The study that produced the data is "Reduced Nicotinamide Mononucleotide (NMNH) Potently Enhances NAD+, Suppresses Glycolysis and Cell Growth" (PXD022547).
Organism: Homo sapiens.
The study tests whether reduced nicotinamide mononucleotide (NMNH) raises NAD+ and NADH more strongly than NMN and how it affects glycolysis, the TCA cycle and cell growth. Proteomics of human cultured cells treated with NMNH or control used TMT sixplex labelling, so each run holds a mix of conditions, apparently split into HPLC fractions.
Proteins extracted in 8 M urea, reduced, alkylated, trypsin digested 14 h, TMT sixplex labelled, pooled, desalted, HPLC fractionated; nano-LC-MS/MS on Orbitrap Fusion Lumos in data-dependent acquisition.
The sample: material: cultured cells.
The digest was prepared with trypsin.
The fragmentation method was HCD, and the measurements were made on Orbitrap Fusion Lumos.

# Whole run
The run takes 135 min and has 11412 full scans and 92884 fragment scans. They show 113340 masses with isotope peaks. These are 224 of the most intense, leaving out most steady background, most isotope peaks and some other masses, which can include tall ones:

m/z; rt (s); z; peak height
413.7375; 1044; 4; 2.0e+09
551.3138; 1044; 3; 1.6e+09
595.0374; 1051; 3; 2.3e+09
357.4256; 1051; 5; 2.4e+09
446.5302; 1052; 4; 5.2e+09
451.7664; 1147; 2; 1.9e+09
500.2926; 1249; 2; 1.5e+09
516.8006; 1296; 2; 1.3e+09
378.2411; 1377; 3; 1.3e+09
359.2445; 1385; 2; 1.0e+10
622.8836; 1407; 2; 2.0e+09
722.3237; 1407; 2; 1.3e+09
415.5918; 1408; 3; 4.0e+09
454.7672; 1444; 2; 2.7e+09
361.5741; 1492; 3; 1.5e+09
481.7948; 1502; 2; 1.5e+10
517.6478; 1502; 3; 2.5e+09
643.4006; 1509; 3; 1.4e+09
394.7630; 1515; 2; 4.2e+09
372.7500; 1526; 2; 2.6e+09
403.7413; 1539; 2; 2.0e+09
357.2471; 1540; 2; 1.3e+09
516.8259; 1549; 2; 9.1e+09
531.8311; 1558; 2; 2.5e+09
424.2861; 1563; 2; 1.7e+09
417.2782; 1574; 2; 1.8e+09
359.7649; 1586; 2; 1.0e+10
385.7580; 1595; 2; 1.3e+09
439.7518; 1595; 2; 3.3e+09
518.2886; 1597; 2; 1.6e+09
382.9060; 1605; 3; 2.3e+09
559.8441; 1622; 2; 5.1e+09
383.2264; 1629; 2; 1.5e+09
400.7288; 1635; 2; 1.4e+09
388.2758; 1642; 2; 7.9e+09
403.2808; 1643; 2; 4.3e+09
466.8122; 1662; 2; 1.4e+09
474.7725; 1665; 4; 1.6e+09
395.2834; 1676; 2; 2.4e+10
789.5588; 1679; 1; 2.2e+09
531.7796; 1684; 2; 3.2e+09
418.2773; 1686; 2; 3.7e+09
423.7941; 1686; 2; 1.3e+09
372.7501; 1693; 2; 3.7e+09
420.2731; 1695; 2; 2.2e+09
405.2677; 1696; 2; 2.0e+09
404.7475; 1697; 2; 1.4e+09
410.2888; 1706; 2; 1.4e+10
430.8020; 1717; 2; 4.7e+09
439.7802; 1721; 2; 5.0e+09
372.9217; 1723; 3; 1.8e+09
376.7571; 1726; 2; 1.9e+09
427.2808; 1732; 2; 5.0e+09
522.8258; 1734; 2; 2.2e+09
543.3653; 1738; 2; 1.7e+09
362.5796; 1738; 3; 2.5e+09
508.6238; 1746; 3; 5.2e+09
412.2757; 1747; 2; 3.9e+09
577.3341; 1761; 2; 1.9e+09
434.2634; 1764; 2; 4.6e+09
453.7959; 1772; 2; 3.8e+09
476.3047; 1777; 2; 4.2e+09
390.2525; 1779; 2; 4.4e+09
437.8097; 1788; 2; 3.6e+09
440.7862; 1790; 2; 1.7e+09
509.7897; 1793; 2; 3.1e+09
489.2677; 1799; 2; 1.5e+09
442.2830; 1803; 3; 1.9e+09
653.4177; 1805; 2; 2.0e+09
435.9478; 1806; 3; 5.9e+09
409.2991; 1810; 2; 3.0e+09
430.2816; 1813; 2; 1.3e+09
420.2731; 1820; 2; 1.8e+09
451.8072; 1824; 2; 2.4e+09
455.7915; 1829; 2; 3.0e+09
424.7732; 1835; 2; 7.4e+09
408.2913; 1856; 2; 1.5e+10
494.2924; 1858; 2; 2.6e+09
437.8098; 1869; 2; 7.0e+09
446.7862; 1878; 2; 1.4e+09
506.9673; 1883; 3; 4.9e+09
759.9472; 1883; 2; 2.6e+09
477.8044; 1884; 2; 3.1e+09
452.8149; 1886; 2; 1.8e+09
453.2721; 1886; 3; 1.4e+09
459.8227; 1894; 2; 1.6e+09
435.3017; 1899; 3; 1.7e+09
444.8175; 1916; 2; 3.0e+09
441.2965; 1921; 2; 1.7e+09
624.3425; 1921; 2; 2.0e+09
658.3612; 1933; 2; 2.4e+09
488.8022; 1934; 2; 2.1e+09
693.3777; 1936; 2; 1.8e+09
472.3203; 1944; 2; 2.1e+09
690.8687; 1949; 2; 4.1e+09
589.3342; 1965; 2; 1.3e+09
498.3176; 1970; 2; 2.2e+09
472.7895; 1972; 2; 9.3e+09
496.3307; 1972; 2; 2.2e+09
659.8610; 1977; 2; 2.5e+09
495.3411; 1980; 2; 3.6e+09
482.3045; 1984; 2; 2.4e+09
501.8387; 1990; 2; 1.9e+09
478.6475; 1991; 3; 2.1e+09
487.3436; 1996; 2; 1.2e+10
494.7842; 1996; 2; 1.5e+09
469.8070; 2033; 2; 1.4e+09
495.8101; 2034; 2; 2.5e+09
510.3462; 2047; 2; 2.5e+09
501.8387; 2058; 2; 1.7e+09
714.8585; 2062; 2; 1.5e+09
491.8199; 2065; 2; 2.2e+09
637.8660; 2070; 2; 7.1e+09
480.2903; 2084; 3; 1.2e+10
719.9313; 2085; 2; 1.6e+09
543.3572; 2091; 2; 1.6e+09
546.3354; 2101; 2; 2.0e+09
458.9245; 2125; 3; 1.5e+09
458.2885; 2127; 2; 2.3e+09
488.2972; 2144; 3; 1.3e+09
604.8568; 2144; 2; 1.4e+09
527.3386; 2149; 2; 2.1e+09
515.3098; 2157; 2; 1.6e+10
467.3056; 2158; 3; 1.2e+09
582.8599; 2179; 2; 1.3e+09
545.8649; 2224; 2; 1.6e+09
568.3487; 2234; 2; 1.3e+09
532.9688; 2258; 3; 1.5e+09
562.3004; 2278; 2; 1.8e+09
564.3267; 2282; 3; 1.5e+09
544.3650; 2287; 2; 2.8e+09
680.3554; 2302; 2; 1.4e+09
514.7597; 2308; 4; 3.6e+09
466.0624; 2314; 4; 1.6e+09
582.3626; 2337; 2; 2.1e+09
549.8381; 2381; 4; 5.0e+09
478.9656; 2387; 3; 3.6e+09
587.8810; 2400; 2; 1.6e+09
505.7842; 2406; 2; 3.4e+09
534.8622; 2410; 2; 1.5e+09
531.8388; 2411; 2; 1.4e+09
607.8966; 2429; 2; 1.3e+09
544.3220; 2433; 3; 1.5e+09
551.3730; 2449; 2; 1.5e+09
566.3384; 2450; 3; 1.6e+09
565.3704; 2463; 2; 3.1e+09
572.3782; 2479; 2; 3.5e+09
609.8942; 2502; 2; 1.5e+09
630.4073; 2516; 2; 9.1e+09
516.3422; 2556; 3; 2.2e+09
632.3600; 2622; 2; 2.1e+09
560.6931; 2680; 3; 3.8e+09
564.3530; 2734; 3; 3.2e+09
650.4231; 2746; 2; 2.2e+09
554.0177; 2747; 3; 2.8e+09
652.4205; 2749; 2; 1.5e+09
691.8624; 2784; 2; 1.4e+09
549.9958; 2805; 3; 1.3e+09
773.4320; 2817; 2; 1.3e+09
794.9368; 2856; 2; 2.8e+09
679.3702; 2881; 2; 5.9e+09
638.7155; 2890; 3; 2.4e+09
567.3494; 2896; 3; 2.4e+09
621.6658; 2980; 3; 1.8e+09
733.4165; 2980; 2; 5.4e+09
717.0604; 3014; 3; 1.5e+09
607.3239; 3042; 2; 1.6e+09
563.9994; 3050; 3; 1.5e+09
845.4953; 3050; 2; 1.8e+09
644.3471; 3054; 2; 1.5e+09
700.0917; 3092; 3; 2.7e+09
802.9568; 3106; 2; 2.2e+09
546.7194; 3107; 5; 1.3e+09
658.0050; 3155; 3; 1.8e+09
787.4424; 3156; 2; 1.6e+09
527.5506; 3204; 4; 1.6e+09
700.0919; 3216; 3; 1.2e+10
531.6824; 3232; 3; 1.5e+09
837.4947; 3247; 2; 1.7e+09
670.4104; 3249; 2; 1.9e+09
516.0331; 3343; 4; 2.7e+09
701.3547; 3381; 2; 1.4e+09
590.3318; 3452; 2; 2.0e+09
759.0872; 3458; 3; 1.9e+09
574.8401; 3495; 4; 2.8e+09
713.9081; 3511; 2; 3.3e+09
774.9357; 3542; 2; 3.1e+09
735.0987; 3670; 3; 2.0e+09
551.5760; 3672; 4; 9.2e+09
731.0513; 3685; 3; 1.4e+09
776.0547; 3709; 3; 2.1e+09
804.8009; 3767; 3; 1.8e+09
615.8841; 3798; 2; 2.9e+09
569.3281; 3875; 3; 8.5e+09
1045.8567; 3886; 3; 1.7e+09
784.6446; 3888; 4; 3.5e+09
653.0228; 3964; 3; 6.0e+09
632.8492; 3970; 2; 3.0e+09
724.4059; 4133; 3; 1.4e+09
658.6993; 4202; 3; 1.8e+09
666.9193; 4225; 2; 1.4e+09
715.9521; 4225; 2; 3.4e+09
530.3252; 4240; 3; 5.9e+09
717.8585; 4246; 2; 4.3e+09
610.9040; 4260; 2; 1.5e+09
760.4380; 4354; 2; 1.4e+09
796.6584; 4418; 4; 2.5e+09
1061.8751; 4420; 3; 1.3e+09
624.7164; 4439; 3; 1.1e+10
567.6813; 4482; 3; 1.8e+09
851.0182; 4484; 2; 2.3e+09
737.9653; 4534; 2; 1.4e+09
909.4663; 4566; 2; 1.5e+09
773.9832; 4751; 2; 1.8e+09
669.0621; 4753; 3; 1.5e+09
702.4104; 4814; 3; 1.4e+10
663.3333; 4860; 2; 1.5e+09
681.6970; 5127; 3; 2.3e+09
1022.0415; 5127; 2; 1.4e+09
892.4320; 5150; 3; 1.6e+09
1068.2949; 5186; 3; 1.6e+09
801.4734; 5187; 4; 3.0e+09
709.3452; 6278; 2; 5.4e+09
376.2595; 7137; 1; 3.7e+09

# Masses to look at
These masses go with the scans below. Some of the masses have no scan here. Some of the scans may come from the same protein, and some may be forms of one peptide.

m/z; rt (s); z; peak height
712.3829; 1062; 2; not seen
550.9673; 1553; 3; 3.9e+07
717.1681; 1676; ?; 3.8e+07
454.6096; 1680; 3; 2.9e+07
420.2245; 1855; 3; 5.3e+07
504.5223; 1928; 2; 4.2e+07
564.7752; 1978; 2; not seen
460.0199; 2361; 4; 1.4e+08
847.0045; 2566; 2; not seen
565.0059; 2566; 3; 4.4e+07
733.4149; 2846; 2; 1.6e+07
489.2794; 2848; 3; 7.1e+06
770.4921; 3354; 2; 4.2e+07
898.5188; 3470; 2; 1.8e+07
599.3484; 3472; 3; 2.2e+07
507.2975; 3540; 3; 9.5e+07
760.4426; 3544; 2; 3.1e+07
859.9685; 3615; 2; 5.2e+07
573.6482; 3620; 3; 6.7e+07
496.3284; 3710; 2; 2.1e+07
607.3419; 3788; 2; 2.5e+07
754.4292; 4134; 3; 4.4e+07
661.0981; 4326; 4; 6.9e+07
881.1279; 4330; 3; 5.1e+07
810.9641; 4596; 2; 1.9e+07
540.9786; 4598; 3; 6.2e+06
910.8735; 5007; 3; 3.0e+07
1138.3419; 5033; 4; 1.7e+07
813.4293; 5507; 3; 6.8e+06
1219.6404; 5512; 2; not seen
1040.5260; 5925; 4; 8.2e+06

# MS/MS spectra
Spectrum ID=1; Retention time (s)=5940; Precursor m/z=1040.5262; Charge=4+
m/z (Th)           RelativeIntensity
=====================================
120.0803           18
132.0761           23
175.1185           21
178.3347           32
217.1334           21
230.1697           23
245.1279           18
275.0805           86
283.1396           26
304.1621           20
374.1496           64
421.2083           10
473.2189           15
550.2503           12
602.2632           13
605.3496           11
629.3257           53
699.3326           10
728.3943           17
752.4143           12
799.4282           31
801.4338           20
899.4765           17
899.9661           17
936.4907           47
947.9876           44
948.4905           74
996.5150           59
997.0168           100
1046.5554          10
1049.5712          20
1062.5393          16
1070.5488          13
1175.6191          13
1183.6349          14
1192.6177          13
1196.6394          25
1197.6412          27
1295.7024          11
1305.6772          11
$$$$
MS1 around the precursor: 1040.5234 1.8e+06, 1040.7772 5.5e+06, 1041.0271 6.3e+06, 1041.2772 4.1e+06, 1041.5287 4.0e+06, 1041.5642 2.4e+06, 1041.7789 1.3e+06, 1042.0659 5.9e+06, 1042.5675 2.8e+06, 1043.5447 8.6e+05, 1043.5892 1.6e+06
Proposed peptide: NC[Carbamidomethyl]VVELNFGQK[TMT6plex]EEPFFPPPEEFVFIHAVPVEER
Chance of being right: 99%
Protein: Heterogeneous nuclear ribonucleoprotein U-like protein 2 (HNRNPUL2, Q1KMD3)
Ions assigned: y17 2+ iso1 at 997.0168; b2 at 275.0805; y16 2+ iso1 at 948.4905; b3 at 374.1496; y17 2+ at 996.5150; y5 at 629.3257; y8 at 936.4907; y16 2+ at 947.9876; y7 at 799.4282; y10 iso1 at 1197.6412; y10 at 1196.6394; whole tag at 230.1697; y1 at 175.1185; internal-PF-CO at 217.1334; y2 at 304.1621; y9 at 1049.5712; F immonium at 120.0803; internal-PF at 245.1279; y6 at 728.3943; b4 at 473.2189; b5 at 602.2632; internal-PPPEE at 550.2503; y11 at 1295.7024; internal-PPEEFV at 699.3326; internal-PPPE at 421.2083

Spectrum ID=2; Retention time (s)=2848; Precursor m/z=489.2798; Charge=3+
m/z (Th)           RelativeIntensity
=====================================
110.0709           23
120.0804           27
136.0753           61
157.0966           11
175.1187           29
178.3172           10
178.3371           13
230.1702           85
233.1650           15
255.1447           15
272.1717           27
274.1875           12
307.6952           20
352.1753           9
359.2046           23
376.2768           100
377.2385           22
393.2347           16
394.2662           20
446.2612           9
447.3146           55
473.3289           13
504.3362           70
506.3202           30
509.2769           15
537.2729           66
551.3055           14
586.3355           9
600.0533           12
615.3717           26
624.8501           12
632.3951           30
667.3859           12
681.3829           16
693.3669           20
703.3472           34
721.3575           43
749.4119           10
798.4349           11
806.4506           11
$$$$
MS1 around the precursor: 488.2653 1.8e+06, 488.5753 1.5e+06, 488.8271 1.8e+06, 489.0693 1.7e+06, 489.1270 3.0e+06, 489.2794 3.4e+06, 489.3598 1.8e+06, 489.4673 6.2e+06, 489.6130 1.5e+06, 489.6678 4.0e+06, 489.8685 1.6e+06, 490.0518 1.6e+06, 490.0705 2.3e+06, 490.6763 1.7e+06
Proposed peptide: [TMT6plex]-FC[Carbamidomethyl]PSIQGAK[TMT6plex]
Chance of being right: 99%
Protein: F-box only protein 30 (FBXO30, Q8TB52)
Ions assigned: y1 at 376.2768; whole tag at 230.1702; y3 at 504.3362; b2 at 537.2729; y2 at 447.3146; b4 at 721.3575; b4-H2O at 703.3472; y4 at 632.3951; F immonium at 120.0804; y4-NH3 at 615.3717; b1 at 377.2385; a4 at 693.3669; a2 at 509.2769

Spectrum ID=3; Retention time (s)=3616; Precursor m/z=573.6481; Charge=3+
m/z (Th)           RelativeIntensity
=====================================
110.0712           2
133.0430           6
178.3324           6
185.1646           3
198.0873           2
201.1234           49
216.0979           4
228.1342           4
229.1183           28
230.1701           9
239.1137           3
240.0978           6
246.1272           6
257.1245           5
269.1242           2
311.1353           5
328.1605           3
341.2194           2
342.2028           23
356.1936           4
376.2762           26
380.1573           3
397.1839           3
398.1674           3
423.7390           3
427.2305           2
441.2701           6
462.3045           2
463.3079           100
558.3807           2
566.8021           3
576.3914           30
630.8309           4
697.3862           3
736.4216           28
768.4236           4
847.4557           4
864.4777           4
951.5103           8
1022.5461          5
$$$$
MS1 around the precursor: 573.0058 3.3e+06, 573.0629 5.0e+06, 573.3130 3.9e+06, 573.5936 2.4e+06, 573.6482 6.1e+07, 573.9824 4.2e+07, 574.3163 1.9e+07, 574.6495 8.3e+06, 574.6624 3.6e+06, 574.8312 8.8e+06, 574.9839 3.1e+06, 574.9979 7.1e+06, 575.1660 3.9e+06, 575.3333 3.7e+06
Proposed peptide: DLLVQQASQC[Carbamidomethyl]LSK[TMT6plex]
Chance of being right: 99%
Protein: Heterogeneous nuclear ribonucleoprotein U-like protein 2 (HNRNPUL2, Q1KMD3)
Ions assigned: y2 at 463.3079; a2 at 201.1234; y3 at 576.3914; b2 at 229.1183; y4 at 736.4216; y1 at 376.2762; b3 at 342.2028; whole tag at 230.1701; y6 at 951.5103; b4 at 441.2701; C(cam) immonium at 133.0430; y7 at 1022.5461; internal-QQ at 257.1245; y9-H2O 2+ at 630.8309; b7 at 768.4236; internal-VQ at 228.1342; internal-SQ at 216.0979; internal-VQQ at 356.1936; y5-NH3 at 847.4557; y5 at 864.4777; y5-H2O 2+ at 423.7390; internal-QQA at 328.1605; b6 at 697.3862; y8-H2O 2+ at 566.8021; internal-VQQA at 427.2305; internal-SQ-H2O at 198.0873; y3-H2O at 558.3807; internal-LVQ at 341.2194

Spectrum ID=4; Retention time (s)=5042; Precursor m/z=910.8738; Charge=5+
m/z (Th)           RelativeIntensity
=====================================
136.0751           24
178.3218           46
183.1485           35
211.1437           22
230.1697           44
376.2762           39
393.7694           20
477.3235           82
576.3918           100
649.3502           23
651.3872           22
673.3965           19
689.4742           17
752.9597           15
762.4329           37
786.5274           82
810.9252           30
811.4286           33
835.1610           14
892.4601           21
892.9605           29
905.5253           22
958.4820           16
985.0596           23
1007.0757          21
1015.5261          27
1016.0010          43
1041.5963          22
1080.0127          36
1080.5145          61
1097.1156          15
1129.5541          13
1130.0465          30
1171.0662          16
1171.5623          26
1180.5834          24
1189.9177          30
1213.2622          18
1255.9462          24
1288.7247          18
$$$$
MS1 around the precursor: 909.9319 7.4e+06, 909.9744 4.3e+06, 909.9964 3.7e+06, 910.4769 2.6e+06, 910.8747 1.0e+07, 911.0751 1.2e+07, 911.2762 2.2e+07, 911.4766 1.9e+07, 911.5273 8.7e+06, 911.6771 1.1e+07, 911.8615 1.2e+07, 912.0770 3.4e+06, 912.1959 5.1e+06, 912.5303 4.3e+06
Proposed peptide: [TMT6plex]-ANFSLPEK[TMT6plex]C[Carbamidomethyl]DYMDEVTYGELEK[TMT6plex]EEAQPIVTK[TMT6plex]
Chance of being right: 90%
Protein: Heterogeneous nuclear ribonucleoprotein U-like protein 2 (HNRNPUL2, Q1KMD3)
Ions assigned: y3 at 576.3918; y2 at 477.3235; y5 at 786.5274; b14 2+ iso1 at 1080.5145; whole tag at 230.1697; y1 at 376.2762; b5 at 762.4329; b14 2+ at 1080.0127; internal-LP-CO at 183.1485; b10 2+ iso1 at 811.4286; b10 2+ at 810.9252; b15 2+ iso1 at 1130.0465; b11 2+ iso1 at 892.9605; b16-NH3 2+ at 1171.5623; Y immonium at 136.0751; b4 at 649.3502; internal-LP at 211.1437; b11 2+ at 892.4601; y5 2+ at 393.7694; b8 2+ at 673.3965; y4 at 689.4742; b16-H2O 2+ at 1171.0662; b15 2+ at 1129.5541

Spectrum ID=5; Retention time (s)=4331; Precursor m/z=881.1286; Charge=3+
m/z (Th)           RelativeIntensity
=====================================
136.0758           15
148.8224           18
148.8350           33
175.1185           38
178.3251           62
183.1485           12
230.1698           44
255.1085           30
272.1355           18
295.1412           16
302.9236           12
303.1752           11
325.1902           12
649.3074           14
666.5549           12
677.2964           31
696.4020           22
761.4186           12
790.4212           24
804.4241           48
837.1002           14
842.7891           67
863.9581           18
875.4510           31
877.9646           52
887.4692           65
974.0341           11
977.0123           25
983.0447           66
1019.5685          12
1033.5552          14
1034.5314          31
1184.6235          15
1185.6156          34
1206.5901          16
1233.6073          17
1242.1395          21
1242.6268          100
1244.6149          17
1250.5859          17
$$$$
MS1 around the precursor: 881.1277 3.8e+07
Proposed peptide: DRYGGQPLFSEK[TMT6plex]FPTLWSGAR
Chance of being right: 99%
Protein: Heterogeneous nuclear ribonucleoprotein U-like protein 2 (HNRNPUL2, Q1KMD3)
Ions assigned: y20 3+ at 842.7891; y15 2+ at 983.0447; y8 at 887.4692; b13 2+ at 877.9646; b12 2+ at 804.4241; whole tag at 230.1698; y1 at 175.1185; y19 2+ at 1185.6156; b6 at 677.2964; precursor-NH3 3+ at 875.4510; y9 at 1034.5314; b2-NH3 at 255.1085; b15 2+ at 977.0123; y7 at 790.4212; y10 2+ at 696.4020; b2 at 272.1355; b11 at 1250.5859; Y immonium at 136.0758; b16 2+ at 1033.5552; a6 at 649.3074; y3 at 303.1752; y15-H2O 2+ at 974.0341

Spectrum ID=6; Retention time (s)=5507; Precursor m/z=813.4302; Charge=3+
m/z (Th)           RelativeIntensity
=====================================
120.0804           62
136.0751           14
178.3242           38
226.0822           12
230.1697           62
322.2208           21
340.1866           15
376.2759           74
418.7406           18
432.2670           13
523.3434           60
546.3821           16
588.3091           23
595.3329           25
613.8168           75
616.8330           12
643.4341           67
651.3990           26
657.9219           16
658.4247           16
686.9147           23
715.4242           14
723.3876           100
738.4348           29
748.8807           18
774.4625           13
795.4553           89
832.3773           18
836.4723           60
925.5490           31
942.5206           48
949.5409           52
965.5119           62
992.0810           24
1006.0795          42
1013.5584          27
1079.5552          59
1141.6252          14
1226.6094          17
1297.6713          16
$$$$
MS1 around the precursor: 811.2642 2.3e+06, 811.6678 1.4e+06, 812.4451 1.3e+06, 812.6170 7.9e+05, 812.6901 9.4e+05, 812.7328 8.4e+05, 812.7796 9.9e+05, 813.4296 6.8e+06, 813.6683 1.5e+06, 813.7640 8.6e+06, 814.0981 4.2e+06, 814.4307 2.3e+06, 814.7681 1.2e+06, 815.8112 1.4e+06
Proposed peptide: [TMT6plex]-TTYQIENFAQAFGSQFK[TMT6plex]
Chance of being right: 99%
Protein: Zinc finger protein 281 (ZNF281, Q9Y2X9)
Ions assigned: b4 at 723.3876; y5 at 795.4553; y1 at 376.2759; whole tag at 230.1697; b6 at 965.5119; F immonium at 120.0804; y2 at 523.3434; b5 at 836.4723; b7 at 1079.5552; y6 at 942.5206; y4 at 738.4348; y7 at 1013.5584; y3 at 651.3990; b3 at 595.3329; b8 at 1226.6094; b9 at 1297.6713; y8 at 1141.6252; Y immonium at 136.0751; b2 at 432.2670

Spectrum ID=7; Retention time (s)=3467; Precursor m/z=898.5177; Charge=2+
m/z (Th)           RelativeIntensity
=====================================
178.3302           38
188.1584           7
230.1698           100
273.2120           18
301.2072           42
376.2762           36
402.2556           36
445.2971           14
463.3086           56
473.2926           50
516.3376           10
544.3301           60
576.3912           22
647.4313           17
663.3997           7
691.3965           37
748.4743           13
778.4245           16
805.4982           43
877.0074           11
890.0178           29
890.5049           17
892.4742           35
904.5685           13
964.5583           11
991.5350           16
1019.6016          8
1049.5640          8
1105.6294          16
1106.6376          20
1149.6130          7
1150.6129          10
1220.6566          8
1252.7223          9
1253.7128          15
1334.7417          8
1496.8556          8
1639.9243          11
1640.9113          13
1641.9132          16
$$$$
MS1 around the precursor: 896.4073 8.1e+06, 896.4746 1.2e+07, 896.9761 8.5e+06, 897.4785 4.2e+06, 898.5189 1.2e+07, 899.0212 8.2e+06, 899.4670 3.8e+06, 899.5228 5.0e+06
Proposed peptide: [TMT6plex]-ATAAFSNVGTAISK[TMT6plex]
Chance of being right: 99%
Protein: Tumor protein D53 (TPD52L1, Q16890)
Ions assigned: whole tag at 230.1698; b4 at 544.3301; y2 at 463.3086; b3 at 473.2926; y6 at 805.4982; b1 at 301.2072; b5 at 691.3965; b2 at 402.2556; y1 at 376.2762; b7 at 892.4742; precursor-NH3 2+ at 890.0178; y3 at 576.3912; a1 at 273.2120; y4 at 647.4313; b8 at 991.5350; b6 at 778.4245; a3 at 445.2971; y7 at 904.5685; y5 at 748.4743; a4 at 516.3376; b10 iso1 at 1150.6129; y10 at 1252.7223; b11 at 1220.6566; b10 at 1149.6130; a5 at 663.3997

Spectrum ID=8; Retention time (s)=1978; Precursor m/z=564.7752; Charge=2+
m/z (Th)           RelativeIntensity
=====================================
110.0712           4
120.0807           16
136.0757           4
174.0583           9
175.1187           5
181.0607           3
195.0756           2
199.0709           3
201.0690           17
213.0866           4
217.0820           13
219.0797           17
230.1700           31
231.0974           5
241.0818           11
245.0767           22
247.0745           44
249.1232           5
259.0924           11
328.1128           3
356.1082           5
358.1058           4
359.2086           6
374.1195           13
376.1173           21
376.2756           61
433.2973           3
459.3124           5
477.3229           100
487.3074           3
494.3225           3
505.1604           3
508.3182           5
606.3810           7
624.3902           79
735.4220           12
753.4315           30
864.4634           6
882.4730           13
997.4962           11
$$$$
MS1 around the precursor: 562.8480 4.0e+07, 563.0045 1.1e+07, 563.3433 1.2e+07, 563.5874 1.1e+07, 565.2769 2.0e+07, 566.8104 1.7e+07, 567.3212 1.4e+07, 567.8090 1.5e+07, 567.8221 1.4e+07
Proposed peptide: MDEEFTK[TMT6plex]
Chance of being right: 99%
Protein: Eukaryotic translation initiation factor 3 subunit C-like protein (EIF3CL, B5ME19) (or a close relative)
Ions assigned: y2 at 477.3229; y3 at 624.3902; y1 at 376.2756; b2 at 247.0745; whole tag at 230.1700; y4 at 753.4315; internal-DE at 245.0767; b3 at 376.1173; a2 at 219.0797; F immonium at 120.0807; internal-DE-CO at 217.0820; y5 at 882.4730; internal-DEE at 374.1195; y4-H2O at 735.4220; internal-EE at 259.0924; internal-EE-H2O at 241.0818; y6 at 997.4962; y3-H2O at 606.3810; y5-H2O at 864.4634; y2-H2O at 459.3124; internal-EE-CO at 231.0974; internal-DEE-H2O at 356.1082; internal-FT at 249.1232; b3-H2O at 358.1058; b4 at 505.1604

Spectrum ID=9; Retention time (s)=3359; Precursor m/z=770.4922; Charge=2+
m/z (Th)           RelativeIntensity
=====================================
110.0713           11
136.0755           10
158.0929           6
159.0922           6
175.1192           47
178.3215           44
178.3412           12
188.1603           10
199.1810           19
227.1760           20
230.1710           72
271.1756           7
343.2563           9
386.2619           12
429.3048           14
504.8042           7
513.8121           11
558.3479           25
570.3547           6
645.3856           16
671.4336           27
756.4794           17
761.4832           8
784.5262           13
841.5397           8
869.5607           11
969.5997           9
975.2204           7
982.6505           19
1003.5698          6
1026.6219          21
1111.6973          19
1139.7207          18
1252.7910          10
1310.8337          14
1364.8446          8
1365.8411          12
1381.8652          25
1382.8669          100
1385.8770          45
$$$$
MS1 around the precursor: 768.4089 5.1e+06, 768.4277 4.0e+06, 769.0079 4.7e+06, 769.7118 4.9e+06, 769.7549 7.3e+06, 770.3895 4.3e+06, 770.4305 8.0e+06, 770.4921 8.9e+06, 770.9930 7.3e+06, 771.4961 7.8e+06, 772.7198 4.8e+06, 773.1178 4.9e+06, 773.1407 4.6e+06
Proposed peptide: AK[TMT6plex]ELLGQGLLLR
Chance of being right: 99%
Protein: Eukaryotic translation initiation factor 3 subunit C-like protein (EIF3CL, B5ME19) (or a close relative)
Ions assigned: whole tag at 230.1710; y1 at 175.1192; b4 at 671.4336; b3 at 558.3479; b8 at 1026.6219; internal-LL at 227.1760; y10 at 1111.6973; internal-LL-CO at 199.1810; y9 at 982.6505; b9 at 1139.7207; y7 at 756.4794; b2 at 429.3048; b5 at 784.5262; b8 2+ at 513.8121; y8 at 869.5607; b10 at 1252.7910; b7 at 969.5997; b6 at 841.5397; precursor-H2O 2+ at 761.4832; y2-NH3 at 271.1756; b8-H2O 2+ at 504.8042; b9 2+ at 570.3547; y1-NH3 at 158.0929

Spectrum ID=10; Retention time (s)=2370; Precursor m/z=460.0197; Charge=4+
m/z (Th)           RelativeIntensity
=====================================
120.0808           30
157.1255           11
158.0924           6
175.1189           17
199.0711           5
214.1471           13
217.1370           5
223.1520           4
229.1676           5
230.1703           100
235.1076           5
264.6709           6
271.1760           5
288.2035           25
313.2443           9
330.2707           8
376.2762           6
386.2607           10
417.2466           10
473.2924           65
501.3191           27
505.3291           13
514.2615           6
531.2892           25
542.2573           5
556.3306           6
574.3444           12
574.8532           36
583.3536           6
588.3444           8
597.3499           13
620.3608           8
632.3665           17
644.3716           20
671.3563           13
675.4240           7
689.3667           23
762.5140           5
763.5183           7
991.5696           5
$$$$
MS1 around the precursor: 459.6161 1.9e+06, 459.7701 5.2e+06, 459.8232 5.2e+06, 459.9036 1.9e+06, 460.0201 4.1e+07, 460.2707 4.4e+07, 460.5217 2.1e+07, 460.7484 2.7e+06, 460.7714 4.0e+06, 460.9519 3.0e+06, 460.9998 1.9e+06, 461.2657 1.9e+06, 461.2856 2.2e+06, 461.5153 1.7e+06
Proposed peptide: unassigned

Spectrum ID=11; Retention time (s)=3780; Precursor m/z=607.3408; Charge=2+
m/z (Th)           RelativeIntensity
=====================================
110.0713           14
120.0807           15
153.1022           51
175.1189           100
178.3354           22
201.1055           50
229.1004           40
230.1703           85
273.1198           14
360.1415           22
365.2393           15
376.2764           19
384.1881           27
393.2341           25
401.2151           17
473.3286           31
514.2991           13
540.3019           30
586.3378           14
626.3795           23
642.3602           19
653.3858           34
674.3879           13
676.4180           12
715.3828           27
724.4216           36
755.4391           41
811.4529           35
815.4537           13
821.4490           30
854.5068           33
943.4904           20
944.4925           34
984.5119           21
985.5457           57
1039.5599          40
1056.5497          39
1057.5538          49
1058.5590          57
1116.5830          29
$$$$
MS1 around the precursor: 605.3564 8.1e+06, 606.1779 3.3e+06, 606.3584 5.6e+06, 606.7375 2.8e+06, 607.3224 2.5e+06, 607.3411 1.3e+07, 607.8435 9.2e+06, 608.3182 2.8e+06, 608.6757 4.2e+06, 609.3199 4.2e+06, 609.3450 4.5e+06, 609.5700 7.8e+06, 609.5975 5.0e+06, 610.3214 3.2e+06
Proposed peptide: [TMT6plex]-YFLASLDR
Chance of being right: 99%
Protein: RNA polymerase-associated protein CTR9 homolog (CTR9, Q6PD62)
Ions assigned: y1 at 175.1189; whole tag at 230.1703; b7 at 1039.5599; b4 at 724.4216; b5 at 811.4529; b3 at 653.3858; b2 at 540.3019; y7 at 821.4490; b1 at 393.2341; a1 at 365.2393; F immonium at 120.0807; y2-NH3 at 273.1198; y6 at 674.3879

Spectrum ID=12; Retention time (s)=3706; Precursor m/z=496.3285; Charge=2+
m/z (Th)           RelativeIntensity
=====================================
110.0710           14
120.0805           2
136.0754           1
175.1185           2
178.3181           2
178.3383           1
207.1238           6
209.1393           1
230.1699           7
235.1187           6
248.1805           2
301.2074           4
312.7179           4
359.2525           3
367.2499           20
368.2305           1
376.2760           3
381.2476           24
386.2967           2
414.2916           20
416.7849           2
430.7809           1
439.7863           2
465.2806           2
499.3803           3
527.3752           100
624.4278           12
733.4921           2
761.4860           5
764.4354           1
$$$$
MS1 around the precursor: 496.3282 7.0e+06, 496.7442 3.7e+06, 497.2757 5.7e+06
Proposed peptide: [TMT6plex]-ALLPHVL
Chance of being right: 98%
Protein: Heterogeneous nuclear ribonucleoprotein U-like protein 2 (HNRNPUL2, Q1KMD3) (or a close relative)
Ions assigned: b3 at 527.3752; b5 2+ at 381.2476; b2 at 414.2916; H immonium at 110.0710; b4 at 624.4278; whole tag at 230.1699; internal-PH-CO at 207.1238; internal-PH at 235.1187; b5 at 761.4860; b1 at 301.2074; a3 at 499.3803; a2 at 386.2967; a5 at 733.4921; y4 at 465.2806; b6 2+ at 430.7809; y3 at 368.2305

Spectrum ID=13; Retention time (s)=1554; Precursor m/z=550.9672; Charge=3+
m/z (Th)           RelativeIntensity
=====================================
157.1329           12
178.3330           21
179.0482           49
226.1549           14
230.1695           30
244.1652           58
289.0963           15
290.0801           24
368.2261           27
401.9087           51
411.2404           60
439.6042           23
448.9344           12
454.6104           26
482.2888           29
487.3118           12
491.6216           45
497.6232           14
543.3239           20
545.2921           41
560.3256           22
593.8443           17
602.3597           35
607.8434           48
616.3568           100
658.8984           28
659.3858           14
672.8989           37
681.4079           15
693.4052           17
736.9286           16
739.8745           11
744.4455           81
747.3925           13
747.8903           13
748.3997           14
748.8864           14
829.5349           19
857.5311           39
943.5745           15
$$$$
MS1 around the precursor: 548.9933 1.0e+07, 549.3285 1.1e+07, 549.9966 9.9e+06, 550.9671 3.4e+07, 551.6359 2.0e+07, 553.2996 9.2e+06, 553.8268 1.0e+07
Proposed peptide: [TMT6plex]-RTK[TMT6plex]EEELQC[Carbamidomethyl]
Chance of being right: 98%
Protein: Tumor protein D53 (TPD52L1, Q16890)
Ions assigned: b6 2+ at 616.3568; b2 2+ at 244.1652; y1 at 179.0482; b6-NH3 2+ at 607.8434; precursor-NH3 3+ at 545.2921; b7 2+ at 672.8989; whole tag at 230.1695; y2-NH3 at 290.0801; b5-NH3 2+ at 543.3239; b8 2+ at 736.9286; y2-H2O at 289.0963

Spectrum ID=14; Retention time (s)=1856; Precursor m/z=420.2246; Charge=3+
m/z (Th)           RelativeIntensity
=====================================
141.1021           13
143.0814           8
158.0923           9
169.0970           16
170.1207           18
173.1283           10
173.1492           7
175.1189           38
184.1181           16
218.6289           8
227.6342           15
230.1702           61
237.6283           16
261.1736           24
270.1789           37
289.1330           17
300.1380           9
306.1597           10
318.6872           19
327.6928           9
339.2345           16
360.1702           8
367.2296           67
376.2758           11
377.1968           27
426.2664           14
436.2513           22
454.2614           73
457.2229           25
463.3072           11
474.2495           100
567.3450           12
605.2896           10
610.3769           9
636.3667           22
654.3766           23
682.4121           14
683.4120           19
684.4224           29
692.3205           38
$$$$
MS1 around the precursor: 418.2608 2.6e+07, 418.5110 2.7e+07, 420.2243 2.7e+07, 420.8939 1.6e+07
Proposed peptide: [TMT6plex]-HSISMPAMR
Chance of being right: 99%
Protein: Tumor protein D53 (TPD52L1, Q16890) (or a close relative)
Ions assigned: y4 at 474.2495; b2 at 454.2614; b1 at 367.2296; whole tag at 230.1702; y6 at 692.3205; y1 at 175.1189; y3 at 377.1968; y4-NH3 at 457.2229; b4 at 654.3766; b2-H2O at 436.2513; b4-H2O at 636.3667; b4-H2O 2+ at 318.6872; y2-NH3 at 289.1330; internal-PA at 169.0970; a1 at 339.2345; y4 2+ at 237.6283; b1 2+ at 184.1181; b2 2+ at 227.6342; a2 at 426.2664; internal-PA-CO at 141.1021; b3 at 567.3450; y5 at 605.2896; y2 at 306.1597; internal-MPA at 300.1380; y1-NH3 at 158.0923; b4 2+ at 327.6928; b2-H2O 2+ at 218.6289; y3-NH3 at 360.1702

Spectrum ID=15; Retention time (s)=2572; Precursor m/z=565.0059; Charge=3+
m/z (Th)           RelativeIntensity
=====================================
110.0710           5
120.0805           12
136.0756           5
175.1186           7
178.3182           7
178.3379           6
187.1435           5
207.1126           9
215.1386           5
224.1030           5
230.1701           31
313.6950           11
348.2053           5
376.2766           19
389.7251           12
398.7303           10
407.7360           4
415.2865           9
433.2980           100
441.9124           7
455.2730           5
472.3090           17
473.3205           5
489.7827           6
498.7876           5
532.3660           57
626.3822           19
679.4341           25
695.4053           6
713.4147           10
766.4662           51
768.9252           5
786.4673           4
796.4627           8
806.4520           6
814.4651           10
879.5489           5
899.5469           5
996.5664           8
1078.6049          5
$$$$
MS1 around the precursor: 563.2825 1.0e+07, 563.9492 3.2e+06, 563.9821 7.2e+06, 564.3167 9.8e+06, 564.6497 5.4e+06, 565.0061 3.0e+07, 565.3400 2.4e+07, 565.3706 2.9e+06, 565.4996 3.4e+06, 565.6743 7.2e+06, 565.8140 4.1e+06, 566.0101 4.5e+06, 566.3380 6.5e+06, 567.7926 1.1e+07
Proposed peptide: K[TMT6plex]GGPGSTLSFVGK[TMT6plex]
Chance of being right: 80%
Alternatives: [TMT6plex]-KGGPGSTLSFVGK[TMT6plex] 15%
Positional isomers that this scan does not fully resolve.
Protein: Telomerase RNA component interacting RNase (TRIR, Q9BQ61)
Ions assigned, taking the likeliest candidate: y2 at 433.2980; y3 at 532.3660; y5 at 766.4662; whole tag at 230.1701; y4 at 679.4341; b5 at 626.3822; y1 at 376.2766; b3 at 472.3090; F immonium at 120.0805; b5 2+ at 313.6950; b7-H2O 2+ at 398.7303; b6 at 713.4147; b7 at 814.4651; b2 at 415.2865; b9-H2O at 996.5664; b6-H2O at 695.4053; b6-H2O 2+ at 348.2053; y6 at 879.5489; internal-TL at 215.1386; b9-H2O 2+ at 498.7876; internal-TL-CO at 187.1435; b7 2+ at 407.7360; a7 at 786.4673

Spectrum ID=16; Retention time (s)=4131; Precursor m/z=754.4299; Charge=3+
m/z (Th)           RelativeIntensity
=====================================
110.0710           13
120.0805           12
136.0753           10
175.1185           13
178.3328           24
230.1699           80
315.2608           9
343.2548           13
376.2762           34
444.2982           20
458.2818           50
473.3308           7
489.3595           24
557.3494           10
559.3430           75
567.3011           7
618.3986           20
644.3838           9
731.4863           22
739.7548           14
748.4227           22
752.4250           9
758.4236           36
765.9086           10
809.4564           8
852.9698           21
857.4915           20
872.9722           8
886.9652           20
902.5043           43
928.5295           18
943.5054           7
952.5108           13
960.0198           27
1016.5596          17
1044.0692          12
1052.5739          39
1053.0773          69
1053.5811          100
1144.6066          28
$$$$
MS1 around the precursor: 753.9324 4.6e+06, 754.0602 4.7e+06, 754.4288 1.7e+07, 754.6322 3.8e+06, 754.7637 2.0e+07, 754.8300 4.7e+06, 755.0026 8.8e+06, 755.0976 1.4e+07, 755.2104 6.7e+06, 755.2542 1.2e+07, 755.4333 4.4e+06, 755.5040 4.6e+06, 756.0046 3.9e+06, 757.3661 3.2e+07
Proposed peptide: [TMT6plex]-LDVSNVATDTERLELK[TMT6plex]
Chance of being right: 99%
Protein: Lipopolysaccharide-responsive and beige-like anchor protein (LRBA, P50851)
Ions assigned: whole tag at 230.1699; y7 2+ at 559.3430; b2 at 458.2818; y14 2+ at 902.5043; b5 at 758.4236; y1 at 376.2762; b9 at 1144.6066; y15 2+ at 960.0198; y2 at 489.3595; y4 at 731.4863; precursor-H2O 3+ at 748.4227; y13 2+ at 852.9698; y5 2+ at 444.2982; b14 2+ at 886.9652; b6 at 857.4915; y3 at 618.3986; b7 at 928.5295; b1 at 343.2548; b12 2+ at 765.9086; b3 at 557.3494; a1 at 315.2608; y11 2+ at 752.4250; b4 at 644.3838; y12 2+ at 809.4564; b15 2+ at 943.5054

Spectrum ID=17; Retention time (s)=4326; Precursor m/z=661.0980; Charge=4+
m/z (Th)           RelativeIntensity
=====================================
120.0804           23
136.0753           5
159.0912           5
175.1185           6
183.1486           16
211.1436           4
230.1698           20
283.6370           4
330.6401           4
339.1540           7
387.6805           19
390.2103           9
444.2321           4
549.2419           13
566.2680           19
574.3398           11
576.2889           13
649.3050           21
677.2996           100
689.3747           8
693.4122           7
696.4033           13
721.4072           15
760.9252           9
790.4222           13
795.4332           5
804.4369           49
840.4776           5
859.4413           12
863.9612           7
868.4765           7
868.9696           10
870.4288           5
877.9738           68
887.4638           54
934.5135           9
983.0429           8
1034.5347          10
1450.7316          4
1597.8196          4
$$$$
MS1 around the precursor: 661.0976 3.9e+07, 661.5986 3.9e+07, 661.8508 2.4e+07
Same neutral mass as scan 5, in a different charge state and at about the same time. Shared peaks include scan 5's b6, y1, y7, y8, y9, y10 2+ and y15 2+.
Proposed peptide: DRYGGQPLFSEK[TMT6plex]FPTLWSGAR
Chance of being right: 99%
Protein: Heterogeneous nuclear ribonucleoprotein U-like protein 2 (HNRNPUL2, Q1KMD3)
Ions assigned: b6 at 677.2996; y8 at 887.4638; F immonium at 120.0804; a6 at 649.3050; whole tag at 230.1698; b7 2+ at 387.6805; internal-PL-CO at 183.1486; internal-FSEK[TMT6plex] at 721.4072; y5 at 576.2889; y7 at 790.4222; y10 2+ at 696.4033; b5 at 549.2419; internal-SEK[TMT6plex] at 574.3398; y9 at 1034.5347; y13-H2O 2+ at 868.9696; y4 at 390.2103; y14 2+ at 934.5135; y11 2+ at 760.9252; y15 2+ at 983.0429; y6 at 689.3747; b6 2+ at 339.1540; y1 at 175.1185; W immonium at 159.0912; Y immonium at 136.0753; y12-H2O 2+ at 795.4332; internal-PL at 211.1436; b6-NH3 2+ at 330.6401

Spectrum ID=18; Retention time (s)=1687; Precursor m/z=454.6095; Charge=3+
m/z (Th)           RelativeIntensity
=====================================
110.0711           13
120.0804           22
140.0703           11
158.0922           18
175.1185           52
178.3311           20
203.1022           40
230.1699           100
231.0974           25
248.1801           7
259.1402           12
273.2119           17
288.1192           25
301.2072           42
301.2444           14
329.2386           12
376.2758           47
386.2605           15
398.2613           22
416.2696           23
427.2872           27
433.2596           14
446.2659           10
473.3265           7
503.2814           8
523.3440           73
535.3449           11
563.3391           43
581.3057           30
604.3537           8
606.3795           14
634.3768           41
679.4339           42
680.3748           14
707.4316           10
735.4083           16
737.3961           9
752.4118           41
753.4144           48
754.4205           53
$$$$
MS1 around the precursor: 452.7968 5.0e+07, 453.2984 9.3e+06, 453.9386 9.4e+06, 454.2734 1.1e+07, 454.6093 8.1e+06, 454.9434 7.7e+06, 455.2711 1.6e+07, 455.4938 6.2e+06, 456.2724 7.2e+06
Proposed peptide: unassigned

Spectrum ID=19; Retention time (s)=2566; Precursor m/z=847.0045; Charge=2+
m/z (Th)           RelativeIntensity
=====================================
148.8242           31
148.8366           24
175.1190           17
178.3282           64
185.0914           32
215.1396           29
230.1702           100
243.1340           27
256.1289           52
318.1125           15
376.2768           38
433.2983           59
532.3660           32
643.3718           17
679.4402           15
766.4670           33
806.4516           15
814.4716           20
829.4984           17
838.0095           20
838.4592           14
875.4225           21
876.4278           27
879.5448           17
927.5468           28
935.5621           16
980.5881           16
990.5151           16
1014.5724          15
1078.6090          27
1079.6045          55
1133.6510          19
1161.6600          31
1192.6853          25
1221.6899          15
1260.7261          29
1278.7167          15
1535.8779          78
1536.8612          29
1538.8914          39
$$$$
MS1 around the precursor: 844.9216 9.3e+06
Proposed peptide: [TMT6plex]-KGGPGSTLSFVGK[TMT6plex]
Chance of being right: 75%
Alternatives: K[TMT6plex]GGPGSTLSFVGK[TMT6plex] 20%
Positional isomers that this scan does not fully resolve.
Protein: Telomerase RNA component interacting RNase (TRIR, Q9BQ61)
Ions assigned, taking the likeliest candidate: whole tag at 230.1702; y2 at 433.2983; y1 at 376.2768; y5 at 766.4670; y3 at 532.3660; b10 at 1161.6600; b11 at 1260.7261; b8 at 927.5468; b7 at 814.4716; precursor-H2O 2+ at 838.0095; a10 at 1133.6510; y6 at 879.5448; y7 at 980.5881; y10 at 1221.6899; y11 at 1278.7167; y4 at 679.4402; b9 at 1014.5724

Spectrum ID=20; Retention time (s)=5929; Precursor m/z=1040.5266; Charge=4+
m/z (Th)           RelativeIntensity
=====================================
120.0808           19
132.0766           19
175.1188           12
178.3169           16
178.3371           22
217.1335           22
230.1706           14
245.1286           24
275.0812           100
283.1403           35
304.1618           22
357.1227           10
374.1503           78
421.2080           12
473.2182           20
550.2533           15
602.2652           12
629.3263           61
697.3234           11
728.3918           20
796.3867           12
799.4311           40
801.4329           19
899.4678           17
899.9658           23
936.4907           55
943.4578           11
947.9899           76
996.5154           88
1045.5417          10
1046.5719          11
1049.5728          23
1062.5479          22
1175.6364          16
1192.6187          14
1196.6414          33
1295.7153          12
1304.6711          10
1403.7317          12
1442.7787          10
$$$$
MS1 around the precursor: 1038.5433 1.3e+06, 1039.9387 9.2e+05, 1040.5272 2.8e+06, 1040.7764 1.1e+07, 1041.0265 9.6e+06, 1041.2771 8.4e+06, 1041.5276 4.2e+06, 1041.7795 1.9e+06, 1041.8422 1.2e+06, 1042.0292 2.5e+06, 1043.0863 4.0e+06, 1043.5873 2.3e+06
The same precursor as scan 1 and at about the same time. Shared peaks include scan 1's y6, y7, y8, y9, y10, y11, y16 2+ and y17 2+.
Proposed peptide: NC[Carbamidomethyl]VVELNFGQK[TMT6plex]EEPFFPPPEEFVFIHAVPVEER
Chance of being right: 99%
Protein: Heterogeneous nuclear ribonucleoprotein U-like protein 2 (HNRNPUL2, Q1KMD3)
Ions assigned: b2 at 275.0812; y17 2+ at 996.5154; b3 at 374.1503; y16 2+ at 947.9899; y5 at 629.3263; y8 at 936.4907; y7 at 799.4311; y10 at 1196.6414; internal-PF at 245.1286; y9 at 1049.5728; y15 2+ iso1 at 899.9658; internal-PF-CO at 217.1335; y2 at 304.1618; y6 at 728.3918; b4 at 473.2182; F immonium at 120.0808; y15 2+ at 899.4678; internal-PPPEE at 550.2533; whole tag at 230.1706; internal-PPPE at 421.2080; y1 at 175.1188; b5 at 602.2652; y11 at 1295.7153; internal-PPPEEF at 697.3234; y12 at 1442.7787; b3-NH3 at 357.1227

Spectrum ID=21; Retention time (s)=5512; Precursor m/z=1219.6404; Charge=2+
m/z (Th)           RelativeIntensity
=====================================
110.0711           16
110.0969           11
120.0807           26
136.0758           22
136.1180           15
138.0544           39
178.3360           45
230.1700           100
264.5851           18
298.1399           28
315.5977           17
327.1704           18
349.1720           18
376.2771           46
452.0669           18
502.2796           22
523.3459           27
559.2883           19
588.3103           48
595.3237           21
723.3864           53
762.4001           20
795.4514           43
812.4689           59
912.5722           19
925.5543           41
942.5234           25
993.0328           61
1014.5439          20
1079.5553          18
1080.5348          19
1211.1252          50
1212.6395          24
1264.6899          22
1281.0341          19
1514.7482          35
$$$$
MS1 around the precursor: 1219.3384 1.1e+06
The same neutral mass as scan 6, at another charge and at about the same time. The peaks in common include scan 6's b3, b4, b7, y1, y2, y5 and y6.
Proposed peptide: [TMT6plex]-TTYQIENFAQAFGSQFK[TMT6plex]
Chance of being right: 99%
Protein: Zinc finger protein 281 (ZNF281, Q9Y2X9)
Ions assigned: whole tag at 230.1700; b4 at 723.3864; precursor-NH3 2+ at 1211.1252; y1 at 376.2771; y5 at 795.4514; y2 at 523.3459; F immonium at 120.0807; y6 at 942.5234; y9 at 1212.6395; Y immonium at 136.0758; b3 at 595.3237; b7 at 1079.5553

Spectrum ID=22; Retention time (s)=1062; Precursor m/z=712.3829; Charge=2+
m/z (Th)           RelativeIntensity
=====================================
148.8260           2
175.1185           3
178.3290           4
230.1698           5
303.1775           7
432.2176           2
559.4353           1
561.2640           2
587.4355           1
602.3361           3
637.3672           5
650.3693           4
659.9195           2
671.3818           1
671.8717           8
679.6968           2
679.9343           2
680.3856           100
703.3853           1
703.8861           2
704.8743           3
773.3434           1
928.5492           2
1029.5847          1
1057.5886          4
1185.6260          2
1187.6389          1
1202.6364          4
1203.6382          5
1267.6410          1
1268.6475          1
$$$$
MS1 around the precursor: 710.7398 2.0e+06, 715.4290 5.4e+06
Proposed peptide: [TMT6plex]-K[TMT6plex]M[Oxidation]EEEQR
Chance of being right: 85%
Protein: Telomerase RNA component interacting RNase (TRIR, Q9BQ61)
Ions assigned: precursor-CH4SO 2+ at 680.3856; y2 at 303.1775; whole tag at 230.1698; b5-CH4SO at 1057.5886; y1 at 175.1185; y3 at 432.2176; precursor-H2O 2+ iso1 at 703.8861; b4-CH4SO at 928.5492; y4 at 561.2640; y6-CH4SO at 773.3434; a1 at 559.4353; precursor-H2O 2+ at 703.3853; b1 at 587.4355

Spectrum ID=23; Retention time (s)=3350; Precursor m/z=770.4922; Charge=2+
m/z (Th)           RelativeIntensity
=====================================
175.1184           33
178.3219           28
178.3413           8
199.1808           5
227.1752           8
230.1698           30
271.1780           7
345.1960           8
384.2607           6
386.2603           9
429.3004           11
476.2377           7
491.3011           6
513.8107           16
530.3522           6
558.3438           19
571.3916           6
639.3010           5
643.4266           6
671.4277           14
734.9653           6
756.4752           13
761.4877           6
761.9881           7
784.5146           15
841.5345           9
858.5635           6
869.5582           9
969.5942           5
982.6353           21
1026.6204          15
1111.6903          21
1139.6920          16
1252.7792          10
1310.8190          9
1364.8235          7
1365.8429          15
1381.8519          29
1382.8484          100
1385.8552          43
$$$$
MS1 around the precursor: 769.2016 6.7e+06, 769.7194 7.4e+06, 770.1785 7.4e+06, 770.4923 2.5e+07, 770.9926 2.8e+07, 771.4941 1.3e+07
The same precursor as scan 9 and at about the same time. Shared peaks include that scan's b8, b8 2+, b10, y1, y7, y8, y9 and y10.
Proposed peptide: AK[TMT6plex]ELLGQGLLLR
Chance of being right: 99%
Protein: Eukaryotic translation initiation factor 3 subunit C-like protein (EIF3CL, B5ME19) (or a close relative)
Ions assigned: y1 at 175.1184; whole tag at 230.1698; y10 at 1111.6903; y9 at 982.6353; b3 at 558.3438; b8 2+ at 513.8107; b9 at 1139.6920; b8 at 1026.6204; b11 at 1365.8429; b5 at 784.5146; b4 at 671.4277; y7 at 756.4752; b2 at 429.3004; b10 at 1252.7792; y8 at 869.5582; b6 at 841.5345; internal-LL at 227.1752; precursor-NH3 2+ at 761.9881; y2-NH3 at 271.1780; precursor-H2O 2+ at 761.4877; y11 2+ at 734.9653; y5 at 571.3916; a3 at 530.3522; y3-NH3 at 384.2607; b7 at 969.5942; internal-LL-CO at 199.1808

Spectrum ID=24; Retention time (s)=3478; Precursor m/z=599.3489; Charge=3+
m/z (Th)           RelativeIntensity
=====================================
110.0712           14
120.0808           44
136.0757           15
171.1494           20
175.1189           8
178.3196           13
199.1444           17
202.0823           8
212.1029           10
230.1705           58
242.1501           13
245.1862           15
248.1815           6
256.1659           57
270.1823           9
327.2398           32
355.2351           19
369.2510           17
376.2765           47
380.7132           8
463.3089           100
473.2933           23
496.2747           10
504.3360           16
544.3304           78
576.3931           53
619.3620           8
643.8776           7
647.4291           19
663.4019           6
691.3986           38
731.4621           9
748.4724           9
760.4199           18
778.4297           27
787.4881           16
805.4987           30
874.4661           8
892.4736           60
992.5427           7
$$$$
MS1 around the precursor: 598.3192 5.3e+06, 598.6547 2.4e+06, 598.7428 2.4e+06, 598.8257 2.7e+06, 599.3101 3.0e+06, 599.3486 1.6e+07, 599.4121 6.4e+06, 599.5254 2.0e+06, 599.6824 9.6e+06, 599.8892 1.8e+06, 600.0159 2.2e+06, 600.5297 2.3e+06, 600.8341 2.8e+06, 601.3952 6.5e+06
The same neutral mass as scan 7, at another charge and at about the same time. Recurring here: that scan's b6, b7, y1, y2, y3, y4, y5 and y6.
Proposed peptide: [TMT6plex]-ATAAFSNVGTAISK[TMT6plex]
Chance of being right: 99%
Protein: Tumor protein D53 (TPD52L1, Q16890)
Ions assigned: y2 at 463.3089; b4 at 544.3304; b7 at 892.4736; whole tag at 230.1705; y3 at 576.3931; y1 at 376.2765; F immonium at 120.0808; b5 at 691.3986; y6 at 805.4987; b6 at 778.4297; b3 at 473.2933; y4 at 647.4291; b6-H2O at 760.4199; y6-H2O at 787.4881; y5 at 748.4724; b7-H2O at 874.4661; internal-SN at 202.0823; a5 at 663.4019

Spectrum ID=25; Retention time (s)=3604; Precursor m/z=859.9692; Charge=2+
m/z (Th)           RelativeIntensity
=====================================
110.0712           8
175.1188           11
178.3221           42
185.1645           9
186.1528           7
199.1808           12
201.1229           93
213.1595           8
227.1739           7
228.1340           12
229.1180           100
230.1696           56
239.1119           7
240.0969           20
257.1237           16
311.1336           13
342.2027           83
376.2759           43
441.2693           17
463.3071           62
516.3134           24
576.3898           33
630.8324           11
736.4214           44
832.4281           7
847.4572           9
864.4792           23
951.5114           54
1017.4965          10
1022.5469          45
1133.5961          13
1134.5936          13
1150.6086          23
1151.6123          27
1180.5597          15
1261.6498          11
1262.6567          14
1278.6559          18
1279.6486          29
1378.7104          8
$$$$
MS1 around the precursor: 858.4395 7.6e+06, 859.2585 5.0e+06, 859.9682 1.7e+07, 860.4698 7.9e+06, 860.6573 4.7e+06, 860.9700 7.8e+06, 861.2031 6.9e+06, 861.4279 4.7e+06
Same neutral mass as scan 3, at another charge and at about the same time. The peaks in common include that scan's b4, y1, y2, y3, y4, y5, y6 and y7.
Proposed peptide: DLLVQQASQC[Carbamidomethyl]LSK[TMT6plex]
Chance of being right: 99%
Protein: Heterogeneous nuclear ribonucleoprotein U-like protein 2 (HNRNPUL2, Q1KMD3)
Ions assigned: b2 at 229.1180; a2 at 201.1229; b3 at 342.2027; y2 at 463.3071; whole tag at 230.1696; y6 at 951.5114; y7 at 1022.5469; y4 at 736.4214; y1 at 376.2759; y3 at 576.3898; y8 iso1 at 1151.6123; y5 at 864.4792; y8 at 1150.6086; y9 at 1278.6559; b4 at 441.2693; internal-QQ at 257.1237; y9-NH3 iso1 at 1262.6567; internal-LL-CO at 199.1808; internal-VQ at 228.1340; y9-H2O 2+ at 630.8324; y9-NH3 at 1261.6498; y5-NH3 at 847.4572; internal-LV-CO at 185.1645; internal-LV at 213.1595; internal-LL at 227.1739

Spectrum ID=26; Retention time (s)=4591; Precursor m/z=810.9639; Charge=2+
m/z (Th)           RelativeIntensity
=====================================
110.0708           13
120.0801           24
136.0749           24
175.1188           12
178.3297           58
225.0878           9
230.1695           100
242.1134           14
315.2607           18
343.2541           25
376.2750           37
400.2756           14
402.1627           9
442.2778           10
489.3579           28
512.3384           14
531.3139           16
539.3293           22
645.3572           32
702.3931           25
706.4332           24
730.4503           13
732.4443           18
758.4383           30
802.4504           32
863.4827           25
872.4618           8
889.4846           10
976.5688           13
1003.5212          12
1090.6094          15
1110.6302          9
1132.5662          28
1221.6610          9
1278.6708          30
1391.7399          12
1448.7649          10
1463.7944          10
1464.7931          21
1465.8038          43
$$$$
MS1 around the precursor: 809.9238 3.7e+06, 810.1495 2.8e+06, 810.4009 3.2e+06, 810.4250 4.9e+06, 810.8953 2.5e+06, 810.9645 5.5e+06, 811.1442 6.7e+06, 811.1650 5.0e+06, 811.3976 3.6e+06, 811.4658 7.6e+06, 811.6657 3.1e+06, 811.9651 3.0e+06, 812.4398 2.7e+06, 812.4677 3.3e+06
Proposed peptide: [TMT6plex]-LGMNLMNELK[TMT6plex]
Chance of being right: 99%
Protein: Tumor protein D53 (TPD52L1, Q16890)
Ions assigned: whole tag at 230.1695; y1 at 376.2750; b4 at 645.3572; precursor-NH3 2+ at 802.4504; y9 at 1278.6708; b5 at 758.4383; y2 at 489.3579; b8 at 1132.5662; b1 at 343.2541; y5 at 863.4827; a1 at 315.2607; y4 at 732.4443; b3 at 531.3139; y7 at 1090.6094; b2 at 400.2756; a5 at 730.4503; y6 at 976.5688; b7 at 1003.5212; b6 at 889.4846; y8 at 1221.6610; b6-NH3 at 872.4618

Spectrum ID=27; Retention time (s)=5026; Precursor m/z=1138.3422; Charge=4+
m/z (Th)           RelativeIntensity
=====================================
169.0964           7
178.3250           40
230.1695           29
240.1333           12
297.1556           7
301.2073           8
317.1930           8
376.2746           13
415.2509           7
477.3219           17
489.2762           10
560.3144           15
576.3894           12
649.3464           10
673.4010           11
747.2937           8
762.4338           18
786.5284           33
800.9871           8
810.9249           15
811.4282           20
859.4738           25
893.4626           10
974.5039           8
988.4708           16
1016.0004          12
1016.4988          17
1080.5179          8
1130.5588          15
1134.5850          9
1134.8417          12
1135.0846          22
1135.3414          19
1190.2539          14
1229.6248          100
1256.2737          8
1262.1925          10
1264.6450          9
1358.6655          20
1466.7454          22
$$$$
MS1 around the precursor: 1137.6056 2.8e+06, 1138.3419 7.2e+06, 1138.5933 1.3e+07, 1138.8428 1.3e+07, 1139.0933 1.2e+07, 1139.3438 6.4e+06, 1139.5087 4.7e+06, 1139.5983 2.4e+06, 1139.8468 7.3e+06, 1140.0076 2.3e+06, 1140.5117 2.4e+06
Same neutral mass as scan 4, in a different charge state and at about the same time. Shared peaks include that scan's b4, b5, b8 2+, b10 2+, y1, y2, y3 and y5.
Proposed peptide: [TMT6plex]-ANFSLPEK[TMT6plex]C[Carbamidomethyl]DYMDEVTYGELEK[TMT6plex]EEAQPIVTK[TMT6plex]
Chance of being right: 90%
Protein: Heterogeneous nuclear ribonucleoprotein U-like protein 2 (HNRNPUL2, Q1KMD3)
Ions assigned: y5 at 786.5284; whole tag at 230.1695; b29 3+ at 1358.6655; b10 2+ iso1 at 811.4282; b5 at 762.4338; y2 at 477.3219; b10 2+ at 810.9249; y1 at 376.2746; y3 at 576.3894; b8 2+ at 673.4010; b4 at 649.3464; b1 at 301.2073; y10 2+ at 800.9871; b2 at 415.2509; internal-AQP at 297.1556

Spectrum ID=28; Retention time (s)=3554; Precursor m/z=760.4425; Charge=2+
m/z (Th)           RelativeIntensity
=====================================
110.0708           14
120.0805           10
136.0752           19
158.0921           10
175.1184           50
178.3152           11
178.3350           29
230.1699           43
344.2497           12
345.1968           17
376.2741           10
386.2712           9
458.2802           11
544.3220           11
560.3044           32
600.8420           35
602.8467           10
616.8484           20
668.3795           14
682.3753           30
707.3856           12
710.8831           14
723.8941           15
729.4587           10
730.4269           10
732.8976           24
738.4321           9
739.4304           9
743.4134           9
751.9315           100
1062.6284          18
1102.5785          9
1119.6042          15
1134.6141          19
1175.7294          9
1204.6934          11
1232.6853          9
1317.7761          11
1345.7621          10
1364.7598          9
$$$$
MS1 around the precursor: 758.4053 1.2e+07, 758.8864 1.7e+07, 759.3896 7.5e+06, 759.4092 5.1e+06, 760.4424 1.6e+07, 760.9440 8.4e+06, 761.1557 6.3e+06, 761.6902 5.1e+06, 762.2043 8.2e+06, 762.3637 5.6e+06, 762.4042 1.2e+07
Proposed peptide: [TMT6plex]-RFEELTNLIR
Chance of being right: 99%
Protein: Eukaryotic translation initiation factor 3 subunit C-like protein (EIF3CL, B5ME19) (or a close relative)
Ions assigned: precursor-NH3 2+ at 751.9315; y1 at 175.1184; whole tag at 230.1699; b7 2+ at 560.3044; b8 2+ at 616.8484; y9 at 1134.6141; b7 at 1119.6042; a9 at 1317.7761; a8 at 1204.6934; F immonium at 120.0805; y1-NH3 at 158.0921; y6 at 729.4587; b9 at 1345.7621; b8 at 1232.6853; b7-NH3 at 1102.5785; b1 at 386.2712

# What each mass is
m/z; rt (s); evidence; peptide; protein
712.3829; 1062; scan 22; [TMT6plex]-K[TMT6plex]M[Oxidation]EEEQR; TRIR
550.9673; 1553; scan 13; [TMT6plex]-RTK[TMT6plex]EEELQC[Carbamidomethyl]; TPD52L1
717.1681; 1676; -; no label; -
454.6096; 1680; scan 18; no label; -
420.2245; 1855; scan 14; [TMT6plex]-HSISMPAMR; TPD52L1 (or a close relative)
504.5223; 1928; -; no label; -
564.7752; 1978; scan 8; MDEEFTK[TMT6plex]; EIF3CL (or a close relative)
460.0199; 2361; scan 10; no label; -
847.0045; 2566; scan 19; [TMT6plex]-KGGPGSTLSFVGK[TMT6plex] (site uncertain); TRIR
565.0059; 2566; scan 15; K[TMT6plex]GGPGSTLSFVGK[TMT6plex] (site uncertain); TRIR
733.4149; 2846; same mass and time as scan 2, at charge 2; [TMT6plex]-FC[Carbamidomethyl]PSIQGAK[TMT6plex]; FBXO30
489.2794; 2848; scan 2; [TMT6plex]-FC[Carbamidomethyl]PSIQGAK[TMT6plex]; FBXO30
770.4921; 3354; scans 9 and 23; AK[TMT6plex]ELLGQGLLLR; EIF3CL (or a close relative)
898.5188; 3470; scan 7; [TMT6plex]-ATAAFSNVGTAISK[TMT6plex]; TPD52L1
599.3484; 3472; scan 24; [TMT6plex]-ATAAFSNVGTAISK[TMT6plex]; TPD52L1
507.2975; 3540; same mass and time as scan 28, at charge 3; [TMT6plex]-RFEELTNLIR; EIF3CL (or a close relative)
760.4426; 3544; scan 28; [TMT6plex]-RFEELTNLIR; EIF3CL (or a close relative)
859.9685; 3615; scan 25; DLLVQQASQC[Carbamidomethyl]LSK[TMT6plex]; HNRNPUL2
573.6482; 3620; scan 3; DLLVQQASQC[Carbamidomethyl]LSK[TMT6plex]; HNRNPUL2
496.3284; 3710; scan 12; [TMT6plex]-ALLPHVL; HNRNPUL2 (or a close relative)
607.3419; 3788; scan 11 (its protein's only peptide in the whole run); [TMT6plex]-YFLASLDR; CTR9 (rests on one peptide)
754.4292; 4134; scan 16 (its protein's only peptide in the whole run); [TMT6plex]-LDVSNVATDTERLELK[TMT6plex]; LRBA (rests on one peptide)
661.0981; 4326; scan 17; DRYGGQPLFSEK[TMT6plex]FPTLWSGAR; HNRNPUL2
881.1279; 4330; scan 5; DRYGGQPLFSEK[TMT6plex]FPTLWSGAR; HNRNPUL2
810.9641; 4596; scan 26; [TMT6plex]-LGMNLMNELK[TMT6plex]; TPD52L1
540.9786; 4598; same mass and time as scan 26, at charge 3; [TMT6plex]-LGMNLMNELK[TMT6plex]; TPD52L1
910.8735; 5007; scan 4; [TMT6plex]-ANFSLPEK[TMT6plex]C[Carbamidomethyl]DYMDEVTYGELEK[TMT6plex]EEAQPIVTK[TMT6plex]; HNRNPUL2
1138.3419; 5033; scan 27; [TMT6plex]-ANFSLPEK[TMT6plex]C[Carbamidomethyl]DYMDEVTYGELEK[TMT6plex]EEAQPIVTK[TMT6plex]; HNRNPUL2
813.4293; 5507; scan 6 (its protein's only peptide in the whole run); [TMT6plex]-TTYQIENFAQAFGSQFK[TMT6plex]; ZNF281 (rests on one peptide)
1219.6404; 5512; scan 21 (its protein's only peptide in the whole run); [TMT6plex]-TTYQIENFAQAFGSQFK[TMT6plex]; ZNF281 (rests on one peptide)
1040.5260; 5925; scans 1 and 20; NC[Carbamidomethyl]VVELNFGQK[TMT6plex]EEPFFPPPEEFVFIHAVPVEER; HNRNPUL2

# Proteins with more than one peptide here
- Scans 1, 3, 4, 5, 12, 17, 20, 25 and 27: 5 peptides of Heterogeneous nuclear ribonucleoprotein U-like protein 2 (HNRNPUL2, Q1KMD3). These scans cover residues 262-282, 398-404, 407-439, 509-521 and 594-624 of its 747 residues. 1 of the peptides could also come from a close relative.
- Scans 7, 13, 14, 24 and 26: 4 peptides of Tumor protein D53 (TPD52L1, Q16890). These scans cover residues 71-80, 110-123, 134-142 and 196-204 of its 204 residues. 1 of the peptides could also come from a close relative.
- Scans 8, 9, 23 and 28: 3 peptides of Eukaryotic translation initiation factor 3 subunit C-like protein (EIF3CL, B5ME19). These scans cover residues 56-65, 452-458 and 643-654 of its 914 residues. Each could also come from a close relative.
- Scans 15, 19 and 22: 2 peptides of Telomerase RNA component interacting RNase (TRIR, Q9BQ61). These scans cover residues 72-78 and 106-118 of its 176 residues.